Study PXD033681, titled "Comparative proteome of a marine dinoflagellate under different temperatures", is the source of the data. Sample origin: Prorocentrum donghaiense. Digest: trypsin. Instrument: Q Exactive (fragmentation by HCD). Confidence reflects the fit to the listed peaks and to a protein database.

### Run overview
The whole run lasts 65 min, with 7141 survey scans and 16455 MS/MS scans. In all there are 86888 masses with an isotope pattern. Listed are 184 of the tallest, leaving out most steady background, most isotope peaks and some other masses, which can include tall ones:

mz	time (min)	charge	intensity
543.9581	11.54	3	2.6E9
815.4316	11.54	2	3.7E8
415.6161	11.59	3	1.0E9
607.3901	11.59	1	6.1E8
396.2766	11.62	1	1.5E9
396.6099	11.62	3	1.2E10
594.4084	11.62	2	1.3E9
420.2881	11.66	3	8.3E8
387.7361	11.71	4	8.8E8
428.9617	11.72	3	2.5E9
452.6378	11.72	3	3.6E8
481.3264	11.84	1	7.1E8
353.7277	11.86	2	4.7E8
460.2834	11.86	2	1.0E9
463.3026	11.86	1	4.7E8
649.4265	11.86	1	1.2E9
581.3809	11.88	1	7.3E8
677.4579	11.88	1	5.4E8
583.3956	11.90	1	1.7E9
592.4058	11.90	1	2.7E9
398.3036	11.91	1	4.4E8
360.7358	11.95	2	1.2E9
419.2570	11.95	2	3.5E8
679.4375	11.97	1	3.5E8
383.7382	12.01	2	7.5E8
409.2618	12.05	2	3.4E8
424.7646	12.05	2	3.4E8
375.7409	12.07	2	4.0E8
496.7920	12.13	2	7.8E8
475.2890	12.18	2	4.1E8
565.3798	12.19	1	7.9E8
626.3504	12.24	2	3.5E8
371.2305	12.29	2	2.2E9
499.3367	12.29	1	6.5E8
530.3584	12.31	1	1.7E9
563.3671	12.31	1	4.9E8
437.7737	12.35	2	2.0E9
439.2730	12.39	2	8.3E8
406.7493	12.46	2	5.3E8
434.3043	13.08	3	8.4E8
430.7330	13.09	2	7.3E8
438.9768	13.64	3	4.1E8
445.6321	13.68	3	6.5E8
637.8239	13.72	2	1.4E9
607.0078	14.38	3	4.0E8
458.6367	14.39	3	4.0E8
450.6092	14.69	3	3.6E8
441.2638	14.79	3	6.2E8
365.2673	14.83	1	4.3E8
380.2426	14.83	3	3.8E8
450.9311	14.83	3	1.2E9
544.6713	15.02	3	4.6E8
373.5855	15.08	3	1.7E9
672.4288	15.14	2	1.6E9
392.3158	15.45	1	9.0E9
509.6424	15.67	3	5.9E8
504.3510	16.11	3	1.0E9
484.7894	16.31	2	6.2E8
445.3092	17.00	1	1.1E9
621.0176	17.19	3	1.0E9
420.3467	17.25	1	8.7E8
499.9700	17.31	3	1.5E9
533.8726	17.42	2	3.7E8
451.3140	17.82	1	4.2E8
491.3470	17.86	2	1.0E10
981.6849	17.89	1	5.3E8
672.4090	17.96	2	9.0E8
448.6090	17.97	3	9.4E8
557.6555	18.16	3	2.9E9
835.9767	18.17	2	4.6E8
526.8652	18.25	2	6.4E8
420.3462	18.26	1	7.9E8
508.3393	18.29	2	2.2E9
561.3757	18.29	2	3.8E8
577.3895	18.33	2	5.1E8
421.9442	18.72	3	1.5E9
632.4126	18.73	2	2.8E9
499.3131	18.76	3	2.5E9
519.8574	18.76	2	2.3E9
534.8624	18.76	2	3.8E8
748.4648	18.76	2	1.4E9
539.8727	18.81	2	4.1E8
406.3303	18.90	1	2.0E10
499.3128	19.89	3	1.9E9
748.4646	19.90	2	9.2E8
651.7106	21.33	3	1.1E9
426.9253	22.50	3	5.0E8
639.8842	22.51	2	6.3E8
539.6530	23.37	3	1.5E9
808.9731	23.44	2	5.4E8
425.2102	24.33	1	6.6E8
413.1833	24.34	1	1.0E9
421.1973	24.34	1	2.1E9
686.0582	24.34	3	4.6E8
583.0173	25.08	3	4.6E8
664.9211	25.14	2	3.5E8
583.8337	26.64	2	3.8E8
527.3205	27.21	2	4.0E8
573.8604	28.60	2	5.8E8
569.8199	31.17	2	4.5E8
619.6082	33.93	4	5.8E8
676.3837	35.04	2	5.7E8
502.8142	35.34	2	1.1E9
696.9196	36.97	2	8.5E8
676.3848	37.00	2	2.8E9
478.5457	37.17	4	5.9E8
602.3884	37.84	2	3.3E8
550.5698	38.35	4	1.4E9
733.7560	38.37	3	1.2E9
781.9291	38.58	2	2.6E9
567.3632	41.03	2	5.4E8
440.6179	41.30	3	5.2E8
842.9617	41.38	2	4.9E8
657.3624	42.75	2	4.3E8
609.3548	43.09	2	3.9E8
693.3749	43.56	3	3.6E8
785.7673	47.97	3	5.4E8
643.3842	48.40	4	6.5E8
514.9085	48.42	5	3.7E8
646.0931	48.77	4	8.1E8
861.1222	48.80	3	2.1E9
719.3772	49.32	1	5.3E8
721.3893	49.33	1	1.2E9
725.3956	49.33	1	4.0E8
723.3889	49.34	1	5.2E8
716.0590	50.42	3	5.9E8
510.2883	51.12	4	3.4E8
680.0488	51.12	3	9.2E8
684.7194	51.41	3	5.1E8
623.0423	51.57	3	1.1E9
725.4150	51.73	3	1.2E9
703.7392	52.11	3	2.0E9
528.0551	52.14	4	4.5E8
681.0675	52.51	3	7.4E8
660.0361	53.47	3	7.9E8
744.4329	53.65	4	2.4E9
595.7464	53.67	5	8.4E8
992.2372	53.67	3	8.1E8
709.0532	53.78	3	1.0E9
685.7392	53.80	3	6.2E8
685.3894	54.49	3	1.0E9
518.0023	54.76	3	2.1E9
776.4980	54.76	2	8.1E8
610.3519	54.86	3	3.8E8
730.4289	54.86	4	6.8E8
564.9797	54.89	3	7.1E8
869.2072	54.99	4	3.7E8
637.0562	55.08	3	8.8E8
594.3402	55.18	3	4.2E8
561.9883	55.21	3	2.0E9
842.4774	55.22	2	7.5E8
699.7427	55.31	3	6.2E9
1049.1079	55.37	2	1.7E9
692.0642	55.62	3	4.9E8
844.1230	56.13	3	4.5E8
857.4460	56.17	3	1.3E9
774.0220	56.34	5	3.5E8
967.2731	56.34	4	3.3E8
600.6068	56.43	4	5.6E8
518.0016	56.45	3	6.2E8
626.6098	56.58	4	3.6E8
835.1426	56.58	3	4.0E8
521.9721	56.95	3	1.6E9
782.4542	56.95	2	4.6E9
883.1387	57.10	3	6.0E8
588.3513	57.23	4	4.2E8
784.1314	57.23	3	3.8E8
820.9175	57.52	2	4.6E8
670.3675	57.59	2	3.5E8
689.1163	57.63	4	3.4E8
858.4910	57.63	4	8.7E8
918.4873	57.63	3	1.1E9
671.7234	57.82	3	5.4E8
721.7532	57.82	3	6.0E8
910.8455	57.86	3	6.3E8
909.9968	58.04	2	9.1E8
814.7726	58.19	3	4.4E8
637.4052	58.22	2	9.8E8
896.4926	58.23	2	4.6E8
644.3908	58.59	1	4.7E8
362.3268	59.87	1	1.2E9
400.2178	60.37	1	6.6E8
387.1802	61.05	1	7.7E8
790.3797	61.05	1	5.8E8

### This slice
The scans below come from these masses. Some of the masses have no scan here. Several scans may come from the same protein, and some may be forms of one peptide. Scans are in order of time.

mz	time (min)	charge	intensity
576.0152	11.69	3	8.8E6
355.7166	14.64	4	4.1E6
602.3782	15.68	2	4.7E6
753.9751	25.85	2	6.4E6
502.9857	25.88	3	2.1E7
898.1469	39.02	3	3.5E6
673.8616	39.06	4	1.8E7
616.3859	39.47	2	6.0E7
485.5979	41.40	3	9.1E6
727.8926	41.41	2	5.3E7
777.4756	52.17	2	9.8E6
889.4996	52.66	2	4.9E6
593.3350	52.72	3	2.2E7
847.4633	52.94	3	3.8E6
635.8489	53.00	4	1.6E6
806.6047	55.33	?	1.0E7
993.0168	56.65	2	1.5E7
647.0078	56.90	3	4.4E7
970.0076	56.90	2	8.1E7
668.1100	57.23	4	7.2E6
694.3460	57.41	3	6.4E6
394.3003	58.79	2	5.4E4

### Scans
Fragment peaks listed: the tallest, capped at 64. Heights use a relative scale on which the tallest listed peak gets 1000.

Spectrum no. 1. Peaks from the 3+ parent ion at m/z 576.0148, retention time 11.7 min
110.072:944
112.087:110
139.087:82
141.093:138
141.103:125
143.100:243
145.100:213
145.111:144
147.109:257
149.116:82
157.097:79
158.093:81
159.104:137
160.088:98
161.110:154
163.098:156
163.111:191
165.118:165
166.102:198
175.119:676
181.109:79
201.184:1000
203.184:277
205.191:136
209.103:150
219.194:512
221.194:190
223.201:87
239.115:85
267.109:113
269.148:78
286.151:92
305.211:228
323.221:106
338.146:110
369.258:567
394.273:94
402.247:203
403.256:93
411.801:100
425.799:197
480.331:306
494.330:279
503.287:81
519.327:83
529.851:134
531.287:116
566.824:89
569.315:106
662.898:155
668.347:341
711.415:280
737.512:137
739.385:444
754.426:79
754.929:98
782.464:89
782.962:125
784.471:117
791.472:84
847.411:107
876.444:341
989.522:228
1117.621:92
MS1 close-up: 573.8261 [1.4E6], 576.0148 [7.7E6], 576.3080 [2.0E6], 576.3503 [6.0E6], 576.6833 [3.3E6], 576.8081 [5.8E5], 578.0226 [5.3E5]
Peak assignments: H immonium 110.07, y_1 175.12, b_1^2+ 369.26, y_7 739.39, y_6 668.35, y_8 876.44, b_3^2+ 494.33, y_9 989.52, tag ion 305.21, b_2^2+ 425.80, b_1 737.51, b_4^2+ 529.85, R-NH3 immonium 112.09, y_1-NH3 158.09
Ranking:
1. [+304.2054]-K[+304.2054]LHAAGFFAR: 0.98
Protein: DNA (cytosine-5-)-methyltransferase (PCOR1329_LOCUS42189, A0ABN9TTG8, Prorocentrum cordatum)

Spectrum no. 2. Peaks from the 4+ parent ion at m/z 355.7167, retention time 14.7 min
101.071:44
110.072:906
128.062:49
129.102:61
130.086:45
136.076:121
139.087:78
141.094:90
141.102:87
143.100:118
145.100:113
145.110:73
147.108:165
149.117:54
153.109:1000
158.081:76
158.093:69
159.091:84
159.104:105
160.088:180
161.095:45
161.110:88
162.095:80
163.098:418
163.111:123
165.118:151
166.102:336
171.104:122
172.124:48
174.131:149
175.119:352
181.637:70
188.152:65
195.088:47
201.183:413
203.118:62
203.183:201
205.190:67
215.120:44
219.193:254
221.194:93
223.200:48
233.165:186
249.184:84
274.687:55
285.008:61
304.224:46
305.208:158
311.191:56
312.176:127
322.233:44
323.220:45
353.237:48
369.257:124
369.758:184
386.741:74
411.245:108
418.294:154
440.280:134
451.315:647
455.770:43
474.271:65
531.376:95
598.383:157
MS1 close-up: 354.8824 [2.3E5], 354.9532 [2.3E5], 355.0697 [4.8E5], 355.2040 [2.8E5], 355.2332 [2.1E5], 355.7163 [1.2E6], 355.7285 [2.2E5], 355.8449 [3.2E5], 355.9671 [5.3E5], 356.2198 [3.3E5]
Peak assignments: H immonium 110.07, y_1 175.12, tag ion 305.21, b_1 418.29, y_2 312.18, y_3 411.25, b_2 531.38, y_1-NH3 158.09, Q immonium 101.07, b_6^2+ 455.77
Ranking:
1. [+304.2054]-LLHGQGVVHR: 0.70
Protein: non-specific serine/threonine protein kinase (PCOR1329_LOCUS19976, A0ABN9RHP7, Prorocentrum cordatum), if the peptide is right

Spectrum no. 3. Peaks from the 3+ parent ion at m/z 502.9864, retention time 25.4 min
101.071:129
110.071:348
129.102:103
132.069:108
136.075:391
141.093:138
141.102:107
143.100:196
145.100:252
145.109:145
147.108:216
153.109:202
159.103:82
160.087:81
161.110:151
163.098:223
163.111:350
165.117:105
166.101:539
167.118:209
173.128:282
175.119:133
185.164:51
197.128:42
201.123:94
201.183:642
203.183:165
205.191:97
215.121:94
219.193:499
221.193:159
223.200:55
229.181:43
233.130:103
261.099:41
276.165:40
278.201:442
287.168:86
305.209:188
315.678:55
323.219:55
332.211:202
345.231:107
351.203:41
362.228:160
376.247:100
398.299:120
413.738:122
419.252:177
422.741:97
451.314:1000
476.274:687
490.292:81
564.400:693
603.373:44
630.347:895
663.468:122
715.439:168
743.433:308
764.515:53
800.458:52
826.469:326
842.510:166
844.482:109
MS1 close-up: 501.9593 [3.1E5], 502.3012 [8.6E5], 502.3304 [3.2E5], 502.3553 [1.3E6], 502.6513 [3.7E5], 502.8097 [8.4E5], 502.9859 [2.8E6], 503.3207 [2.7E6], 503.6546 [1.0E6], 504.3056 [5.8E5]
Peak assignments: y_1 451.31, b_5 630.35, y_2 564.40, b_3 476.27, b_7-H2O 826.47, b_6 743.43, tag ion 305.21, b_2 419.25, a_6 715.44, b_1 362.23, y_3 663.47, b_7 844.48, y_4 764.52
Ranking:
1. [+304.2054]-GGGPGITVIK[+304.2054]: 0.99
Protein: RRM domain-containing protein (PCOR1329_LOCUS14452, A0ABN9QT83, Prorocentrum cordatum)

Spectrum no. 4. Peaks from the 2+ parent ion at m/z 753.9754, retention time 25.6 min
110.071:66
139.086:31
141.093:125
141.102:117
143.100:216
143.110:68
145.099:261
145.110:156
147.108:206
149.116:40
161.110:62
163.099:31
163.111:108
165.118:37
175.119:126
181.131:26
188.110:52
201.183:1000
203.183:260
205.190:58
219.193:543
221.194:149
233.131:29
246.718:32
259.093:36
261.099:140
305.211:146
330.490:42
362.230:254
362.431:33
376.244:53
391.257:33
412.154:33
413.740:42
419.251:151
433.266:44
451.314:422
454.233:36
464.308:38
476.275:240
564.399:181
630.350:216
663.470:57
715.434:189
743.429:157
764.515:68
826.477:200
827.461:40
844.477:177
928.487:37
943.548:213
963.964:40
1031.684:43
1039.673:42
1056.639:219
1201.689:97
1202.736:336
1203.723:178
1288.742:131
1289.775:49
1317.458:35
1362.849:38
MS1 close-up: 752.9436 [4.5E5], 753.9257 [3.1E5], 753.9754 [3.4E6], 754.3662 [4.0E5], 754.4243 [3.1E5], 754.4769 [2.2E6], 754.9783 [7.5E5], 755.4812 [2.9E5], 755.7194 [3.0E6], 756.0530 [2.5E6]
Same neutral mass as scan 3, in a different charge state and at about the same time. Shared peaks include scan 3's b_3, b_5, b_6, b_7, y_1, y_2, y_3 and y_4.
Peak assignments: y_1 451.31, b_1 362.23, b_3 476.28, b_9 1056.64, b_5 630.35, b_8 943.55, b_7-H2O 826.48, a_6 715.43, y_2 564.40, b_7 844.48, b_6 743.43, b_2 419.25, tag ion 305.21, y_4 764.52, y_3 663.47, y_7 1031.68, a_2 391.26
Ranking:
1. [+304.2054]-GGGPGITVIK[+304.2054]: 0.99
Protein: RRM domain-containing protein (PCOR1329_LOCUS14452, A0ABN9QT83, Prorocentrum cordatum)

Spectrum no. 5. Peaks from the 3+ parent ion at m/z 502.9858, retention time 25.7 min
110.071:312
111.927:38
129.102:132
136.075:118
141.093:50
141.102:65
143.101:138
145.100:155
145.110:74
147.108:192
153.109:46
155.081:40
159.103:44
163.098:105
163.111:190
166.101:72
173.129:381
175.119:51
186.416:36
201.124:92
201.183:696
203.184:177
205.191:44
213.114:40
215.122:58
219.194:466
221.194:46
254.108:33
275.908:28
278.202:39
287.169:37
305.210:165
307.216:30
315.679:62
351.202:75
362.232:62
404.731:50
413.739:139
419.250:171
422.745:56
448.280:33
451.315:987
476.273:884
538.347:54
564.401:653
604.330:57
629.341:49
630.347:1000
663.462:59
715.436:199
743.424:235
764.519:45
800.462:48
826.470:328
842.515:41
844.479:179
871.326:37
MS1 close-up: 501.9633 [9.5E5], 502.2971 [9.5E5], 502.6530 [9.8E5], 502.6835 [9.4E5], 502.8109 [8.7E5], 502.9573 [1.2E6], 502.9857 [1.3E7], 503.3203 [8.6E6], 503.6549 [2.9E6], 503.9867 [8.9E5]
The same neutral mass as scan 4, at another charge and at about the same time. The peaks in common include that scan's b_3, b_5, b_6, b_7, y_1, y_2, y_3 and y_4.
Peak assignments: b_5 630.35, y_1 451.32, b_3 476.27, y_2 564.40, b_7-H2O 826.47, b_6 743.42, a_6 715.44, b_7 844.48, b_2 419.25, tag ion 305.21, b_1 362.23, y_3 663.46, y_4 764.52, internal GP 155.08, a_3 448.28
Ranking:
1. [+304.2054]-GGGPGITVIK[+304.2054]: 0.99
Protein: RRM domain-containing protein (PCOR1329_LOCUS14452, A0ABN9QT83, Prorocentrum cordatum)

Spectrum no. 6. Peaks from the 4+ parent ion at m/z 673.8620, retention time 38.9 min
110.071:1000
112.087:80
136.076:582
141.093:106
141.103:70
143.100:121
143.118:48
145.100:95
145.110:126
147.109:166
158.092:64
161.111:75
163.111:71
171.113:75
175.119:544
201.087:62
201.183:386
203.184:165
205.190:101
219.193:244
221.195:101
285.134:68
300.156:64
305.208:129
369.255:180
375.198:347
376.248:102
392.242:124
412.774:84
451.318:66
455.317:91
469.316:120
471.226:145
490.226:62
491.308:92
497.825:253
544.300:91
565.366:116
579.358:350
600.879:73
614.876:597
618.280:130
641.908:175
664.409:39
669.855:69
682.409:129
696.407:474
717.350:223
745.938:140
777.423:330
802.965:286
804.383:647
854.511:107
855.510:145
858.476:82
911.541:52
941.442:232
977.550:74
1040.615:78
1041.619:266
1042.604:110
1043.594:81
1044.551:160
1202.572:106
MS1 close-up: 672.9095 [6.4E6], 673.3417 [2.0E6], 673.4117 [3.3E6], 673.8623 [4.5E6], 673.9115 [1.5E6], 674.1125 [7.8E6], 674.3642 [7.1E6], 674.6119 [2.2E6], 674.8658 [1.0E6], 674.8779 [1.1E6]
Peak assignments: H immonium 110.07, y_7 804.38, b_6^2+ 614.88, Y immonium 136.08, y_1 175.12, b_7^2+ 696.41, b_5^2+ 579.36, y_3 375.20, b_9^2+ 802.97, b_4^2+ 497.83, y_8 941.44, y_6 717.35, b_1^2+ 369.26, y_8^2+ 471.23, b_8^2+ 745.94, y_5 618.28, b_3^2+ 469.32, b_2^2+ 412.77, R-NH3 immonium 112.09, internal LG 171.11, internal FH 285.13, y_1-NH3 158.09, y_4 490.23, internal AE 201.09, internal LG-CO 143.12
Ranking:
1. [+304.2054]-K[+304.2054]SLGYAYVNFHSVQDAER: 0.99
Protein: Polyadenylate-binding protein (PCOR1329_LOCUS82339, A0ABN9Y406, Prorocentrum cordatum)

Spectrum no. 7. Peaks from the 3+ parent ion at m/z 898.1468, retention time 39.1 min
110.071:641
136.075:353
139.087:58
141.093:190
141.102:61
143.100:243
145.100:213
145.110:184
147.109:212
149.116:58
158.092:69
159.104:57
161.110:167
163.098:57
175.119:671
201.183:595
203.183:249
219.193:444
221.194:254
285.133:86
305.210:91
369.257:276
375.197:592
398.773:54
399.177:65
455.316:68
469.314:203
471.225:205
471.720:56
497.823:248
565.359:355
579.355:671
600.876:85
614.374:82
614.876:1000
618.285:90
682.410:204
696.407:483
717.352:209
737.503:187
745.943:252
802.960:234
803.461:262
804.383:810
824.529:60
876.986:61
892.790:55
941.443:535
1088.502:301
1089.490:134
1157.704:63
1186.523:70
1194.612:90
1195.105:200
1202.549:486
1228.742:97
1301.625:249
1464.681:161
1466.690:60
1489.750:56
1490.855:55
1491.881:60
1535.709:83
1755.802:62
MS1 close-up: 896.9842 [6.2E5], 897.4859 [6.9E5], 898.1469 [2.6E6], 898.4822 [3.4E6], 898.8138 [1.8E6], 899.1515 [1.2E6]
Same neutral mass as scan 6, in a different charge state and at about the same time. Shared peaks include that scan's b_9^2+, y_1, y_3, y_5, y_6, y_7, y_8 and y_8^2+.
Peak assignments: b_6^2+ 614.88, y_7 804.38, y_1 175.12, b_5^2+ 579.36, H immonium 110.07, y_3 375.20, y_8 941.44, y_10 1202.55, b_7^2+ 696.41, Y immonium 136.08, y_9 1088.50, b_1^2+ 369.26, b_9^2+ 13C 803.46, b_8^2+ 745.94, y_11 1301.63, b_4^2+ 497.82, b_9^2+ 802.96, y_6 717.35, y_8^2+ 471.23, b_3^2+ 469.31, b_1 737.50, y_12 1464.68, b_6 1228.74, tag ion 305.21, y_5 618.29, internal FH 285.13, y_13 1535.71, y_1-NH3 158.09, internal NFH 399.18, b_5 1157.70, y_15 1755.80, b_2 824.53, b_8 1490.86
Ranking:
1. [+304.2054]-K[+304.2054]SLGYAYVNFHSVQDAER: 0.99
Protein: Polyadenylate-binding protein (PCOR1329_LOCUS82339, A0ABN9Y406, Prorocentrum cordatum)

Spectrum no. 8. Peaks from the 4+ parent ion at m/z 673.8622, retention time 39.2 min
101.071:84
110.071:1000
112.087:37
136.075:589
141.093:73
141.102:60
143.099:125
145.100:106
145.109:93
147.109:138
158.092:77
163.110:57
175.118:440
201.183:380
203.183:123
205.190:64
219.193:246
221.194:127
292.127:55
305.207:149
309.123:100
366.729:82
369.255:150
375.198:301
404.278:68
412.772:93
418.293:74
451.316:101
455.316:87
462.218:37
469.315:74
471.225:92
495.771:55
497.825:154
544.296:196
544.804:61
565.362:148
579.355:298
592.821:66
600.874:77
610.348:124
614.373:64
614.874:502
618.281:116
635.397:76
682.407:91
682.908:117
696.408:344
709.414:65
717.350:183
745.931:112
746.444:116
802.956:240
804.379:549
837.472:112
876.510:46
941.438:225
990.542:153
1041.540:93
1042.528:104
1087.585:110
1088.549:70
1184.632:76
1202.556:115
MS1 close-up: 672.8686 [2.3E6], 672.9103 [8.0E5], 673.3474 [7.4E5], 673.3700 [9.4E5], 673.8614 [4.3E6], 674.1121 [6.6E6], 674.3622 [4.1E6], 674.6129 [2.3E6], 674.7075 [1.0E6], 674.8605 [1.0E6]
The same precursor as scan 6 and at about the same time. Recurring here: scan 6's b_9^2+, y_1, y_3, y_5, y_6, y_7, y_8 and y_8^2+.
Peak assignments: H immonium 110.07, Y immonium 136.08, y_7 804.38, b_6^2+ 614.87, y_1 175.12, b_7^2+ 696.41, y_3 375.20, b_5^2+ 579.36, b_9^2+ 802.96, y_8 941.44, y_6 717.35, b_4^2+ 497.83, b_1^2+ 369.26, y_5 618.28, y_10 1202.56, b_8^2+ 745.93, b_2^2+ 412.77, y_8^2+ 471.23, Q immonium 101.07, y_1-NH3 158.09, b_3^2+ 469.32, internal GYA 292.13, b_10^2+ 876.51, R-NH3 immonium 112.09, y_8-H2O^2+ 462.22
Ranking:
1. [+304.2054]-K[+304.2054]SLGYAYVNFHSVQDAER: 0.99
Protein: Polyadenylate-binding protein (PCOR1329_LOCUS82339, A0ABN9Y406, Prorocentrum cordatum)

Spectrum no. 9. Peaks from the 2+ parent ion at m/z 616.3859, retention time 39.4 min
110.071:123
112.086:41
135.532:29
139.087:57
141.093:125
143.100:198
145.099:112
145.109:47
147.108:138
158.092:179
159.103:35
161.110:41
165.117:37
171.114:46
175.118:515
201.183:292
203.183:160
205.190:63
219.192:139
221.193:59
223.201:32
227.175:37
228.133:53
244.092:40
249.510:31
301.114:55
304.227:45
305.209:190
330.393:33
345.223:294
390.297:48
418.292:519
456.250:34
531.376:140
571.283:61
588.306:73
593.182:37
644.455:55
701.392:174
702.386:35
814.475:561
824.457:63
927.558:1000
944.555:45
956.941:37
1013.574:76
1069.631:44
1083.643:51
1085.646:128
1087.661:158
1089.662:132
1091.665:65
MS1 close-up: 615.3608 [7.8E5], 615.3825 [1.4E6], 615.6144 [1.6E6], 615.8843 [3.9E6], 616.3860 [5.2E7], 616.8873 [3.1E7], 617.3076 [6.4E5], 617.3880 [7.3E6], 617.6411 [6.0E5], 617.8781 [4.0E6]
Peak assignments: none made
Ranking: none found

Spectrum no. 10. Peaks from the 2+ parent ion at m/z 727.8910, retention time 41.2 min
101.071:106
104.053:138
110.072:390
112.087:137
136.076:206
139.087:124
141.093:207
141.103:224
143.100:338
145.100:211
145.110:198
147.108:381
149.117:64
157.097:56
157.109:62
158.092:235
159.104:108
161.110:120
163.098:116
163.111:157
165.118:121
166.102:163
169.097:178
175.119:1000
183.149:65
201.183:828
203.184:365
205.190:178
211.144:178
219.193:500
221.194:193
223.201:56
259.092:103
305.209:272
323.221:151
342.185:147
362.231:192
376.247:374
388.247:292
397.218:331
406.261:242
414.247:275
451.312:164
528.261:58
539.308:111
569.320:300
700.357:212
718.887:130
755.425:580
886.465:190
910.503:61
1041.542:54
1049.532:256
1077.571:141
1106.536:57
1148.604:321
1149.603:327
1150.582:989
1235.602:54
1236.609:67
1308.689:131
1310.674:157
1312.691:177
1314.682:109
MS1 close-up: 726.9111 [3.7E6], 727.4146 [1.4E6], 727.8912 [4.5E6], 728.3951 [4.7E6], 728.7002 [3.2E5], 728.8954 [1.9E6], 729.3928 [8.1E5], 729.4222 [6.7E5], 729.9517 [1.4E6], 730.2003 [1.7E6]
Peak assignments: y_1 175.12, y_7 755.43, y_4-NH3 397.22, b_2 569.32, y_4 414.25, y_9 1049.53, b_1 406.26, y_1-NH3 158.09, Y immonium 136.08, y_8 886.47, internal MPL 342.19, M immonium 104.05, R-NH3 immonium 112.09, prec-H2O^2+ 718.89, y_1-H2O 157.11, b_5 910.50, y_5-NH3 528.26, b_6 1041.54
Ranking:
1. [+304.2054]-TYMPLMPAAR: 0.99
Protein: Uncharacterized protein (PCOR1329_LOCUS34230, A0ABN9T029, Prorocentrum cordatum)

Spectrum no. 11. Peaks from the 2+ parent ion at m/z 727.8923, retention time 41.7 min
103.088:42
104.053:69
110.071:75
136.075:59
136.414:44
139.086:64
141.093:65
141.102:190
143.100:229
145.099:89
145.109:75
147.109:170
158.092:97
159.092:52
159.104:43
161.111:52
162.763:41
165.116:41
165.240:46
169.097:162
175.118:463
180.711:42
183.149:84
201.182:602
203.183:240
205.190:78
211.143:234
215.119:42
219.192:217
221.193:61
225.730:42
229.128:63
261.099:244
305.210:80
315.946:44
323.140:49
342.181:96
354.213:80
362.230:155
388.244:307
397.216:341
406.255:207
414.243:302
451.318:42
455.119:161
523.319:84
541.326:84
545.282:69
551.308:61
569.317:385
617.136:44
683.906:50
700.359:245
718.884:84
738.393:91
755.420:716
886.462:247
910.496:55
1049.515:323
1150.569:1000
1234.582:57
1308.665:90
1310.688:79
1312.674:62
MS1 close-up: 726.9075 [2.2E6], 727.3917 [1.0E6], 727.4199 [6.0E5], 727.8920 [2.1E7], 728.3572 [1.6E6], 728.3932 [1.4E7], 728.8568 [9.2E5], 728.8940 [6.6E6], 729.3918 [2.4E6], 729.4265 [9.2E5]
Same precursor as scan 10. Recurring here: that scan's b_1, b_2, b_5, y_1, y_4, y_7, y_8 and y_9.
Peak assignments: y_7 755.42, y_1 175.12, b_2 569.32, y_4-NH3 397.22, y_9 1049.52, y_4 414.24, y_8 886.46, b_3 700.36, internal PL 211.14, b_1 406.26, internal PA-CO 141.10, internal PA 169.10, y_1-NH3 158.09, internal MPL 342.18, y_7-NH3 738.39, prec-H2O^2+ 718.88, internal PL-CO 183.15, a_2 541.33, tag ion 305.21, M immonium 104.05, y_5 545.28, y_2-NH3 229.13, b_2-H2O 551.31, Y immonium 136.08, b_5 910.50
Ranking:
1. [+304.2054]-TYMPLMPAAR: 0.99
Protein: Uncharacterized protein (PCOR1329_LOCUS34230, A0ABN9T029, Prorocentrum cordatum)

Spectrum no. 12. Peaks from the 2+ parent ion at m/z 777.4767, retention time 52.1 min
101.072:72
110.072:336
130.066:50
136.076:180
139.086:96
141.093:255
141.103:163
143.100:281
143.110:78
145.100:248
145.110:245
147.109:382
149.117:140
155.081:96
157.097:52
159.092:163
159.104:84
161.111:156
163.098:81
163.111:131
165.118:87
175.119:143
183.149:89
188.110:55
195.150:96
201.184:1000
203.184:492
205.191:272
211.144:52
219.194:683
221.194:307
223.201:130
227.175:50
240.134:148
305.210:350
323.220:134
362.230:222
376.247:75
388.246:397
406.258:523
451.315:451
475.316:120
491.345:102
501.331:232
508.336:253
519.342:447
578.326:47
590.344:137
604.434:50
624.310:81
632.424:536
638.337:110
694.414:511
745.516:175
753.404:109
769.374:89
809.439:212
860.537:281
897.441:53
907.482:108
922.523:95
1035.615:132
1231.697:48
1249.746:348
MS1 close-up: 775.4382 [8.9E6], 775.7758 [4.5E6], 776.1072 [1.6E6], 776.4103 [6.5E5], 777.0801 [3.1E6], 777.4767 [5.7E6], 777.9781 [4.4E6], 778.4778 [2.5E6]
Peak assignments: b_3 632.42, b_1 406.26, y_3 694.41, y_1 451.32, b_2 519.34, tag ion 305.21, b_5 860.54, y_2 508.34, b_2-H2O 501.33, y_4 809.44, W immonium 159.09, y_6 1035.62, a_2 491.35, y_5 922.52, a_3 604.43
Ranking:
1. [+304.2054]-TIIIDWGK[+304.2054]: 0.99
Protein: Uncharacterized protein (PCOR1329_LOCUS85276, A0ABN9YEX1, Prorocentrum cordatum)

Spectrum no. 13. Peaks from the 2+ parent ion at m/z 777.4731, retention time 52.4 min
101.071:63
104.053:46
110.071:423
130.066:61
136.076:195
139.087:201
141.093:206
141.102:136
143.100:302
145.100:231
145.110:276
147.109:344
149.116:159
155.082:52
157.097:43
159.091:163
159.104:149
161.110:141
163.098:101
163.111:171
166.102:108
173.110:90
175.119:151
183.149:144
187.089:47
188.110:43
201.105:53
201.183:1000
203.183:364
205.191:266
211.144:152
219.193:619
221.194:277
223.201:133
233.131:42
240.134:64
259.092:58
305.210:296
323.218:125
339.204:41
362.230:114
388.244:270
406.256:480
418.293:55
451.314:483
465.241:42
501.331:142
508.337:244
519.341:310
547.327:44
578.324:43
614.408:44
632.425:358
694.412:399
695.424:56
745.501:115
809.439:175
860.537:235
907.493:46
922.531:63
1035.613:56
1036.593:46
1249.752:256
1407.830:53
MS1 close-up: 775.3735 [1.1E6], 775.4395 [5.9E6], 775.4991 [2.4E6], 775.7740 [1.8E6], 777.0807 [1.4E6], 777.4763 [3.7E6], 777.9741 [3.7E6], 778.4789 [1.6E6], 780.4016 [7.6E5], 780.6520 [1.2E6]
The same precursor as scan 12 and at about the same time. The peaks in common include scan 12's b_3, b_5, y_1, y_2, y_3, y_4, y_5 and y_6.
Peak assignments: y_1 451.31, b_1 406.26, y_3 694.41, b_3 632.43, b_2 519.34, tag ion 305.21, y_2 508.34, b_5 860.54, y_4 809.44, W immonium 159.09, b_2-H2O 501.33, b_4 745.50, y_5 922.53, y_6 1035.61, b_3-H2O 614.41
Ranking:
1. [+304.2054]-TIIIDWGK[+304.2054]: 0.90
Protein: Uncharacterized protein (PCOR1329_LOCUS85276, A0ABN9YEX1, Prorocentrum cordatum)

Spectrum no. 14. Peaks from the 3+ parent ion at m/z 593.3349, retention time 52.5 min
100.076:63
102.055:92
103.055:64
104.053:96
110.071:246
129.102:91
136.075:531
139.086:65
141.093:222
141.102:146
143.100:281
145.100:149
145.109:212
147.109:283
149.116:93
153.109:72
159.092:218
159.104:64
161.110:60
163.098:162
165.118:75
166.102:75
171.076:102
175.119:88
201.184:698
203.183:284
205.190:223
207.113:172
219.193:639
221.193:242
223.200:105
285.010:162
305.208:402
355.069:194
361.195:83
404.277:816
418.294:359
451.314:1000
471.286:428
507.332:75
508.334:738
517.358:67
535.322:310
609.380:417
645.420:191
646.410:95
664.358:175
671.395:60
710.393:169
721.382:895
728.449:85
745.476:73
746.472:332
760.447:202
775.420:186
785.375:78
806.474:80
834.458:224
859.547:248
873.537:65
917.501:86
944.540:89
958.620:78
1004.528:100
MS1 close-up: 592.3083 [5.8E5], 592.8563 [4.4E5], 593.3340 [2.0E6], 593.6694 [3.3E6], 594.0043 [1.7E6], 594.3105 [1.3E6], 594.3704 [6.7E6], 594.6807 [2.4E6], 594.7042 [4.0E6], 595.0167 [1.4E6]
Peak assignments: y_1 451.31, b_4 721.38, b_1 404.28, y_2 508.33, y_3 609.38, tag ion 305.21, b_2 535.32, b_5 834.46, b_3 664.36, b_7-H2O 1004.53, M immonium 104.05, E immonium 102.06, y_6 944.54, b_6-H2O 917.50, a_2 507.33
Ranking:
1. [+304.2054]-VMEGITSFTGK[+304.2054]: 0.99
Protein: Uncharacterized protein (PCOR1329_LOCUS76296, A0ABN9XFL0, Prorocentrum cordatum)

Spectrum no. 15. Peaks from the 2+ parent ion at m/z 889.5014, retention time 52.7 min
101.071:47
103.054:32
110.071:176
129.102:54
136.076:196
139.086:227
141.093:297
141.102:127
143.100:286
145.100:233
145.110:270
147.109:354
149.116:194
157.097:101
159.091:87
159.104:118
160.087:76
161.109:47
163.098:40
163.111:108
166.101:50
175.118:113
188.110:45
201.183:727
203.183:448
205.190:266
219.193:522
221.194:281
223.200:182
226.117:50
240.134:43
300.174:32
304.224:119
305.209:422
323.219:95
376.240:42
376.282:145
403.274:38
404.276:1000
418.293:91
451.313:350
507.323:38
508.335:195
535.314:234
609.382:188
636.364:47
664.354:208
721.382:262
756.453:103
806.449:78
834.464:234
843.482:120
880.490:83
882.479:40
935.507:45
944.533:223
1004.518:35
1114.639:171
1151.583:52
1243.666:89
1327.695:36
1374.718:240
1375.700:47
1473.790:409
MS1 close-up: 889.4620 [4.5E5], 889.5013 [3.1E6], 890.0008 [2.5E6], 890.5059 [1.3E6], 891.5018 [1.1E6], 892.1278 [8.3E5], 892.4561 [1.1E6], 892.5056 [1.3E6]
Same neutral mass as scan 14, in a different charge state and at about the same time. Shared peaks include scan 14's b_2, b_3, b_4, b_5, y_1, y_2, y_3 and y_6.
Peak assignments: b_1 404.28, tag ion 305.21, y_1 451.31, b_4 721.38, y_10 1374.72, b_2 535.31, b_5 834.46, y_6 944.53, b_3 664.35, y_2 508.34, y_3 609.38, y_8 1114.64, a_1 376.28, y_5 843.48, y_4 756.45, y_9 1243.67, prec-H2O^2+ 880.49, b_8-H2O 1151.58, a_3 636.36, b_6 935.51, a_2 507.32, b_10 1327.70, b_7-H2O 1004.52
Ranking:
1. [+304.2054]-VMEGITSFTGK[+304.2054]: 0.99
Protein: Uncharacterized protein (PCOR1329_LOCUS76296, A0ABN9XFL0, Prorocentrum cordatum)

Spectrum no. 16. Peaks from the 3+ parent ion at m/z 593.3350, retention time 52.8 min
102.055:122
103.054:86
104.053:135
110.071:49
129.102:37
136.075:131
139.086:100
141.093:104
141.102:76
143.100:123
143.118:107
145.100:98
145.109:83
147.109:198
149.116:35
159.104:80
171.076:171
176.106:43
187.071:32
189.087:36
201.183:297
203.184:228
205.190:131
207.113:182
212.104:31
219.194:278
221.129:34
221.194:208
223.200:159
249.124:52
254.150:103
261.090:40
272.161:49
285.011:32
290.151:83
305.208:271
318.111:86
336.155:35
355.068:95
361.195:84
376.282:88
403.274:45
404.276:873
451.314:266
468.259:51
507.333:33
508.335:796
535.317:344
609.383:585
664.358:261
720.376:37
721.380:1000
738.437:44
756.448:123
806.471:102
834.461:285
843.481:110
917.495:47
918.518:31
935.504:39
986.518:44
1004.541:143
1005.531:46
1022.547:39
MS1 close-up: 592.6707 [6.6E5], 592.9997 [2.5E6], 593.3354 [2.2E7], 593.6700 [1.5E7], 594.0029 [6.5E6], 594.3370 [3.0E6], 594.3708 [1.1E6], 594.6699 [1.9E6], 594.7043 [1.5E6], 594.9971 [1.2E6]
The same precursor as scan 14 and at about the same time. Recurring here: that scan's b_1, b_2, b_3, b_4, b_5, y_1, y_2 and y_3.
Peak assignments: b_4 721.38, b_1 404.28, y_2 508.34, y_3 609.38, b_2 535.32, b_5 834.46, tag ion 305.21, y_1 451.31, b_3 664.36, internal TS-H2O 171.08, M immonium 104.05, y_4 756.45, E immonium 102.06, y_5 843.48, a_5 806.47, a_1 376.28, internal MEG 318.11, internal FT 249.12, b_6-H2O 917.50, y_4-H2O 738.44, internal ME 261.09, b_7 1022.55, b_6 935.50, internal TS 189.09, internal TSF 336.16, internal EG 187.07
Ranking:
1. [+304.2054]-VMEGITSFTGK[+304.2054]: 0.99
Protein: Uncharacterized protein (PCOR1329_LOCUS76296, A0ABN9XFL0, Prorocentrum cordatum)

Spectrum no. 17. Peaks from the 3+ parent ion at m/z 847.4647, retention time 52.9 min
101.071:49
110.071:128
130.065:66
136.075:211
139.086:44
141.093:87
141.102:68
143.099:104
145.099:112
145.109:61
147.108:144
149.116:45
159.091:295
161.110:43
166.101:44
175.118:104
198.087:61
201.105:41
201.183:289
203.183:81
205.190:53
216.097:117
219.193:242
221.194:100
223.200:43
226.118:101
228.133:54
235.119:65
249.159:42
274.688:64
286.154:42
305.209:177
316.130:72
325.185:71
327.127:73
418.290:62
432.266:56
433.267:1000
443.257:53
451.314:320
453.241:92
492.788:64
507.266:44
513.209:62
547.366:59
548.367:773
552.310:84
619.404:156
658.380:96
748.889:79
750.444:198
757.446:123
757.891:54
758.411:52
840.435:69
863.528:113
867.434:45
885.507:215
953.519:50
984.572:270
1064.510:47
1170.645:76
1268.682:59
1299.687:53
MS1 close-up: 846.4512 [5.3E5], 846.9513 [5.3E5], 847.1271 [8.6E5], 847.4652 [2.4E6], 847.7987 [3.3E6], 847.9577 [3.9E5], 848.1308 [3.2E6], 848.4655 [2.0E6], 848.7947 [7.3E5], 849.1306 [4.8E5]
Peak assignments: b_1 433.27, y_2 548.37, y_1 451.31, W immonium 159.09, b_6 984.57, b_5 885.51, Y immonium 136.08, y_4 750.44, tag ion 305.21, y_3 619.40, b_4 757.45, internal NT 216.10, y_5 863.53, internal PQ 226.12, b_3 658.38, internal PQVQ 453.24, internal PQVQV 552.31, b_7 1170.65, internal WE 316.13, internal PQV 325.19, y_2^2+ 274.69, internal NT-H2O 198.09, y_5^2+ 432.27, internal QV 228.13, b_8 1299.69, Q immonium 101.07, internal VW 286.15
Ranking:
1. [+304.2054]-QPQVQVWENTYIMAPK[+304.2054]: 0.99
Protein: Dynein light chain (PCOR1329_LOCUS83037, A0ABN9YAJ3, Prorocentrum cordatum)

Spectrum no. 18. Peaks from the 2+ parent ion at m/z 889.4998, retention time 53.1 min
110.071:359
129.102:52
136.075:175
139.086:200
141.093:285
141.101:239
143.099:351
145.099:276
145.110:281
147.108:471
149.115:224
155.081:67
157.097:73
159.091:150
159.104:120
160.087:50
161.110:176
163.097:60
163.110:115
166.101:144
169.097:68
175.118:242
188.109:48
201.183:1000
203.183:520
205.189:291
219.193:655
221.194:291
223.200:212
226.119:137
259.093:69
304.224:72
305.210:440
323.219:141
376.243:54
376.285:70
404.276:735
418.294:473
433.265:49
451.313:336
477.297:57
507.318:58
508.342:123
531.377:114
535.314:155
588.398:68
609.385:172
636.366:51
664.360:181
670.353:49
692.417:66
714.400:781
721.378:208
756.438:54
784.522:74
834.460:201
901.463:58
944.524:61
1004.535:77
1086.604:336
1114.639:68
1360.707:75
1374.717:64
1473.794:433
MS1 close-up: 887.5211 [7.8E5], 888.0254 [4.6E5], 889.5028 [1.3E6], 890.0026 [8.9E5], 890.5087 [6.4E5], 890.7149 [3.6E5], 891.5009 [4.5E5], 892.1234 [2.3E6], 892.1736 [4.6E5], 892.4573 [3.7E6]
The same neutral mass as scan 16, at another charge and at about the same time. The peaks in common include scan 16's b_2, b_3, b_4, b_5, y_1, y_2, y_3 and y_4.
Peak assignments: b_1 404.28, tag ion 305.21, y_1 451.31, b_4 721.38, b_5 834.46, b_3 664.36, y_3 609.39, b_2 535.31, y_2 508.34, b_7-H2O 1004.54, a_1 376.29, y_8 1114.64, y_10 1374.72, y_6 944.52, a_2 507.32, y_4 756.44, a_3 636.37
Ranking:
1. [+304.2054]-VMEGITSFTGK[+304.2054]: 0.99
Protein: Uncharacterized protein (PCOR1329_LOCUS76296, A0ABN9XFL0, Prorocentrum cordatum)

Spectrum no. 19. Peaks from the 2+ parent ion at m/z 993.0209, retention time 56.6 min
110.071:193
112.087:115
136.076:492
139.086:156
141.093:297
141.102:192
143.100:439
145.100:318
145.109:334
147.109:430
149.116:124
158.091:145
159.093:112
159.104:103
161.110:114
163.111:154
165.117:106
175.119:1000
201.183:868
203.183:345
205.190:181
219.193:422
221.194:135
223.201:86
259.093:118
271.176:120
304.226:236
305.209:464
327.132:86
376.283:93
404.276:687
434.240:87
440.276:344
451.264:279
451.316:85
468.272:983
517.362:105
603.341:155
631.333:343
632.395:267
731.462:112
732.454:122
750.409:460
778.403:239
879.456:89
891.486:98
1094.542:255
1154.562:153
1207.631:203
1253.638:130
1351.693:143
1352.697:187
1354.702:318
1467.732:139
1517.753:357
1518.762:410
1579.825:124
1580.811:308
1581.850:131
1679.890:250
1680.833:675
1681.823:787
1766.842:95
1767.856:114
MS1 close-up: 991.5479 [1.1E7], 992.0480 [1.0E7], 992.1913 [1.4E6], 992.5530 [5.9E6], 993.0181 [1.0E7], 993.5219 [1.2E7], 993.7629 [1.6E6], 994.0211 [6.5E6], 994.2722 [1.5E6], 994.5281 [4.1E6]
Peak assignments: y_1 175.12, b_1 468.27, Y immonium 136.08, tag ion 305.21, y_6 750.41, y_12 13C 1518.76, y_12 1517.75, a_1 440.28, b_2 631.33, y_11 1354.70, y_3 451.26, y_9 1094.54, b_3 778.40, y_10 1207.63, a_2 603.34, y_1-NH3 158.09, y_2-NH3 271.18, R-NH3 immonium 112.09, b_4 891.49, y_7 879.46, y_3-NH3 434.24
Ranking:
1. [+304.2054]-YYFLTNEGIEYLR: 0.99
Protein: Plectin/eS10 N-terminal domain-containing protein (PCOR1329_LOCUS82892, A0ABN9YB62, Prorocentrum cordatum)

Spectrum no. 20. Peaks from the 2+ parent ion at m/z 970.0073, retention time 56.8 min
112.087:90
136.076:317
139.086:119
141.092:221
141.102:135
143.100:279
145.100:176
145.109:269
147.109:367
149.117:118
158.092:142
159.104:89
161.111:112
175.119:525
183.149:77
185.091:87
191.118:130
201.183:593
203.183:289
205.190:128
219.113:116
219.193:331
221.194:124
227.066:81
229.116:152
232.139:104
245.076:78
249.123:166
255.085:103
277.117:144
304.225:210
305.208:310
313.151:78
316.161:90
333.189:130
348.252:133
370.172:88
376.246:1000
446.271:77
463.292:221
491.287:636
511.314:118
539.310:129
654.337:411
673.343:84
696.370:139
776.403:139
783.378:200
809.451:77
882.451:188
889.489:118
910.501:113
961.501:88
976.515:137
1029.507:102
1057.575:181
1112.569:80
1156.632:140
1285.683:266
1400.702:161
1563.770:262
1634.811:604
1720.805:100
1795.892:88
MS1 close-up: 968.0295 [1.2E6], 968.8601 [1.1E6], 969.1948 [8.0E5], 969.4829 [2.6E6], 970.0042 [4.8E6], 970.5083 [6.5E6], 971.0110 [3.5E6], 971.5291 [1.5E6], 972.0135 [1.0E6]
Peak assignments: b_1 376.25, y_1 175.12, b_3 654.34, Y immonium 136.08, y_11 1285.68, y_13 1563.77, b_4 783.38, b_5 882.45, y_9 1057.58, internal FT 249.12, y_12 1400.70, internal EV 229.12, y_1-NH3 158.09, y_10 1156.63, y_6 696.37, a_1 348.25, y_3 333.19, b_2 539.31, a_2 511.31, y_8 910.50, y_2 232.14, b_6 1029.51, y_3-NH3 316.16, R-NH3 immonium 112.09, prec-NH3^2+ 961.50, internal DE-H2O 227.07, b_7-H2O 1112.57, internal DE 245.08, y_4 446.27, y_7 809.45
Ranking:
1. [+304.2054]-AYDEVFTLSYITGR: 0.99
Protein: CoA carboxyltransferase N-terminal domain-containing protein (PCOR1329_LOCUS74725, A0ABN9X9L9, Prorocentrum cordatum)

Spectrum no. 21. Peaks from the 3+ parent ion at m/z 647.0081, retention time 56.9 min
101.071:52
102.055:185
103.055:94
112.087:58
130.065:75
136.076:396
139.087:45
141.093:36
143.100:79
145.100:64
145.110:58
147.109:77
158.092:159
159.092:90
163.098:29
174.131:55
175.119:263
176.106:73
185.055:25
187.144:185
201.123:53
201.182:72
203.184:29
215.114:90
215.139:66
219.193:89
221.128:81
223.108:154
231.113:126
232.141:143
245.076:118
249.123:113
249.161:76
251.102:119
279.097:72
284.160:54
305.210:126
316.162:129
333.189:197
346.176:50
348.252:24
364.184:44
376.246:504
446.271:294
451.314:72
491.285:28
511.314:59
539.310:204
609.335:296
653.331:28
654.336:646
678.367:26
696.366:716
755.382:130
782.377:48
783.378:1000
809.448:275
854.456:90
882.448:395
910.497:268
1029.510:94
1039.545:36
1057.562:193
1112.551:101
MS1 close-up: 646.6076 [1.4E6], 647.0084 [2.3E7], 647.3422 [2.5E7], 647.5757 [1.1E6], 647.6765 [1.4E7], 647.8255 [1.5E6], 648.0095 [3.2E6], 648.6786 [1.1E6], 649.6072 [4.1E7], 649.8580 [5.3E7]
The same neutral mass as scan 20, in a different charge state and at about the same time. The peaks in common include scan 20's y_1, y_2, y_3, y_4, y_6, y_7, y_8 and y_9.
Peak assignments: b_4 783.38, y_6 696.37, b_3 654.34, b_1 376.25, Y immonium 136.08, b_5 882.45, y_5 609.34, y_4 446.27, y_7 809.45, y_8 910.50, y_1 175.12, b_2 539.31, y_3 333.19, y_9 1057.56, E immonium 102.06, internal TL-CO 187.14, y_1-NH3 158.09, internal SY-CO 223.11, y_2 232.14, a_4 755.38, y_3-NH3 316.16, internal FT-H2O 231.11, tag ion 305.21, internal SY 251.10, internal DE 245.08, internal FT 249.12, b_7-H2O 1112.55, b_6 1029.51, a_5 854.46, y_2-NH3 215.11, internal FT-CO 221.13, internal YD 279.10, internal TL 215.14, a_2 511.31, R-NH3 immonium 112.09, internal LS 201.12, internal LSY-H2O 346.18, y_13^2+ 782.38, internal LSY 364.18, y_9-H2O 1039.55, a_1 348.25
Ranking:
1. [+304.2054]-AYDEVFTLSYITGR: 0.99
Protein: CoA carboxyltransferase N-terminal domain-containing protein (PCOR1329_LOCUS74725, A0ABN9X9L9, Prorocentrum cordatum)

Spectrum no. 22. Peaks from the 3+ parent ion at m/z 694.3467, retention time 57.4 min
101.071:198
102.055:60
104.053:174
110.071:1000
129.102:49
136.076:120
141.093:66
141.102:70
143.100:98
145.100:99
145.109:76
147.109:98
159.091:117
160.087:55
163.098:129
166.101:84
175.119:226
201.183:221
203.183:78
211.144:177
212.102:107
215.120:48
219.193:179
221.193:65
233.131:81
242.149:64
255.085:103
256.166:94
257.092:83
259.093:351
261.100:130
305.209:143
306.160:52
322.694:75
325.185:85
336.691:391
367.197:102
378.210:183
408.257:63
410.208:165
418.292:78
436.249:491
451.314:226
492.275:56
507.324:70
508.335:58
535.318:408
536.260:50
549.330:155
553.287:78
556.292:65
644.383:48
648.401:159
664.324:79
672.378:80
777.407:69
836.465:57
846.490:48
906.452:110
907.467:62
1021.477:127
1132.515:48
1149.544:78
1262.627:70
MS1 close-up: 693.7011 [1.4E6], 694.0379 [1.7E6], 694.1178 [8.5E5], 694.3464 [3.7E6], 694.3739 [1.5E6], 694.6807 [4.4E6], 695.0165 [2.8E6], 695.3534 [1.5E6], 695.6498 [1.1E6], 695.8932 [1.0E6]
Peak assignments: H immonium 110.07, b_1 436.25, b_2 535.32, b_3^2+ 336.69, y_1 175.12, Q immonium 101.07, M immonium 104.05, b_4^2+ 410.21, tag ion 305.21, y_8 1021.48, y_7 906.45, b_3 672.38, y_5 664.32, y_9 1149.54, a_2 507.32, y_10 1262.63, y_6 777.41, internal LQ 242.15, a_1 408.26, E immonium 102.06, y_2 306.16, y_4 536.26, y_9-NH3 1132.52, a_3 644.38
Ranking:
1. [+304.2054]-MVHM[+15.9949]LQDELQMVMR: 0.99
Protein: Uncharacterized protein (PCOR1329_LOCUS34230, A0ABN9T029, Prorocentrum cordatum)

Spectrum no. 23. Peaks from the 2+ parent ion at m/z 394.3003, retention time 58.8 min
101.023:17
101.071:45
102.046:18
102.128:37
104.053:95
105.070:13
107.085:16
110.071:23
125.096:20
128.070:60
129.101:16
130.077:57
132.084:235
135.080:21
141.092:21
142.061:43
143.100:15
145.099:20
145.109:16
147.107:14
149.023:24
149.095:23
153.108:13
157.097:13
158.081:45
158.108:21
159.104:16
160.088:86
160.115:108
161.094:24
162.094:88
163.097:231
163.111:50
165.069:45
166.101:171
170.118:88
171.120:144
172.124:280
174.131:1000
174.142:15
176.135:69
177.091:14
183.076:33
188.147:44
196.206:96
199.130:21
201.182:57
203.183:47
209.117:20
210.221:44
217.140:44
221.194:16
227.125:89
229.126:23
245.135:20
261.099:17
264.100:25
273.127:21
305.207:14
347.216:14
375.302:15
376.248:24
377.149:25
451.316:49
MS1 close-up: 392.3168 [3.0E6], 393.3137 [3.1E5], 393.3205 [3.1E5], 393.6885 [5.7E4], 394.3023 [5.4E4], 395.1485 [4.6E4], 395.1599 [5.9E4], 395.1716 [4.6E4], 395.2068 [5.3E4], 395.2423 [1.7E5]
Peak assignments: none made
Ranking: no peptide assigned

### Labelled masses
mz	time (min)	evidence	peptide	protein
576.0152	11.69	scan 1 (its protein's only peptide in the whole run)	[+304.2054]-K[+304.2054]LHAAGFFAR	DNA (cytosine-5-)-methyltransferase (A0ABN9TTG8) (rests on one peptide)
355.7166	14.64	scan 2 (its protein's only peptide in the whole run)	[+304.2054]-LLHGQGVVHR (uncertain)	non-specific serine/threonine protein kinase (A0ABN9RHP7), if the peptide is right (rests on one peptide)
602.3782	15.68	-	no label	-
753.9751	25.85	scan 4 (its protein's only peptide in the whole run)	[+304.2054]-GGGPGITVIK[+304.2054]	RRM domain-containing protein (A0ABN9QT83) (rests on one peptide)
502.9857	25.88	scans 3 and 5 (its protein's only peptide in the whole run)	[+304.2054]-GGGPGITVIK[+304.2054]	RRM domain-containing protein (A0ABN9QT83) (rests on one peptide)
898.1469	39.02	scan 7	[+304.2054]-K[+304.2054]SLGYAYVNFHSVQDAER	Polyadenylate-binding protein (A0ABN9Y406)
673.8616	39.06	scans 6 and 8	[+304.2054]-K[+304.2054]SLGYAYVNFHSVQDAER	Polyadenylate-binding protein (A0ABN9Y406)
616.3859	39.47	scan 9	no label	-
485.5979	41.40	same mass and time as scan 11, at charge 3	[+304.2054]-TYMPLMPAAR	Uncharacterized protein (A0ABN9T029)
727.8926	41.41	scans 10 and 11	[+304.2054]-TYMPLMPAAR	Uncharacterized protein (A0ABN9T029)
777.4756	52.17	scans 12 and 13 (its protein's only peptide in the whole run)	[+304.2054]-TIIIDWGK[+304.2054]	Uncharacterized protein (A0ABN9YEX1) (rests on one peptide)
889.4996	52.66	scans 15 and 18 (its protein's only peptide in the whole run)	[+304.2054]-VMEGITSFTGK[+304.2054]	Uncharacterized protein (A0ABN9XFL0) (rests on one peptide)
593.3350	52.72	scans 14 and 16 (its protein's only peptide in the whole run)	[+304.2054]-VMEGITSFTGK[+304.2054]	Uncharacterized protein (A0ABN9XFL0) (rests on one peptide)
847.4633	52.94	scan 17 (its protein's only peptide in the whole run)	[+304.2054]-QPQVQVWENTYIMAPK[+304.2054]	Dynein light chain (A0ABN9YAJ3) (rests on one peptide)
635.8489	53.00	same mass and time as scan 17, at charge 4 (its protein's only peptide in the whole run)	[+304.2054]-QPQVQVWENTYIMAPK[+304.2054]	Dynein light chain (A0ABN9YAJ3) (rests on one peptide)
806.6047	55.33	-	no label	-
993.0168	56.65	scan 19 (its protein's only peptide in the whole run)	[+304.2054]-YYFLTNEGIEYLR	Plectin/eS10 N-terminal domain-containing protein (A0ABN9YB62) (rests on one peptide)
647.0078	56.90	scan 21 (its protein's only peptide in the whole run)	[+304.2054]-AYDEVFTLSYITGR	CoA carboxyltransferase N-terminal domain-containing protein (A0ABN9X9L9) (rests on one peptide)
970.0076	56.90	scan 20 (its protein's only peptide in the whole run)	[+304.2054]-AYDEVFTLSYITGR	CoA carboxyltransferase N-terminal domain-containing protein (A0ABN9X9L9) (rests on one peptide)
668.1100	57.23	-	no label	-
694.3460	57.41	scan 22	[+304.2054]-MVHM[+15.9949]LQDELQMVMR	Uncharacterized protein (A0ABN9T029)
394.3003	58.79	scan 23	no label	-

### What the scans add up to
- Scans 10, 11 and 22: 2 peptides of Uncharacterized protein (PCOR1329_LOCUS34230, A0ABN9T029, Prorocentrum cordatum). These scans cover residues 453-466 and 502-511 of its 512 residues.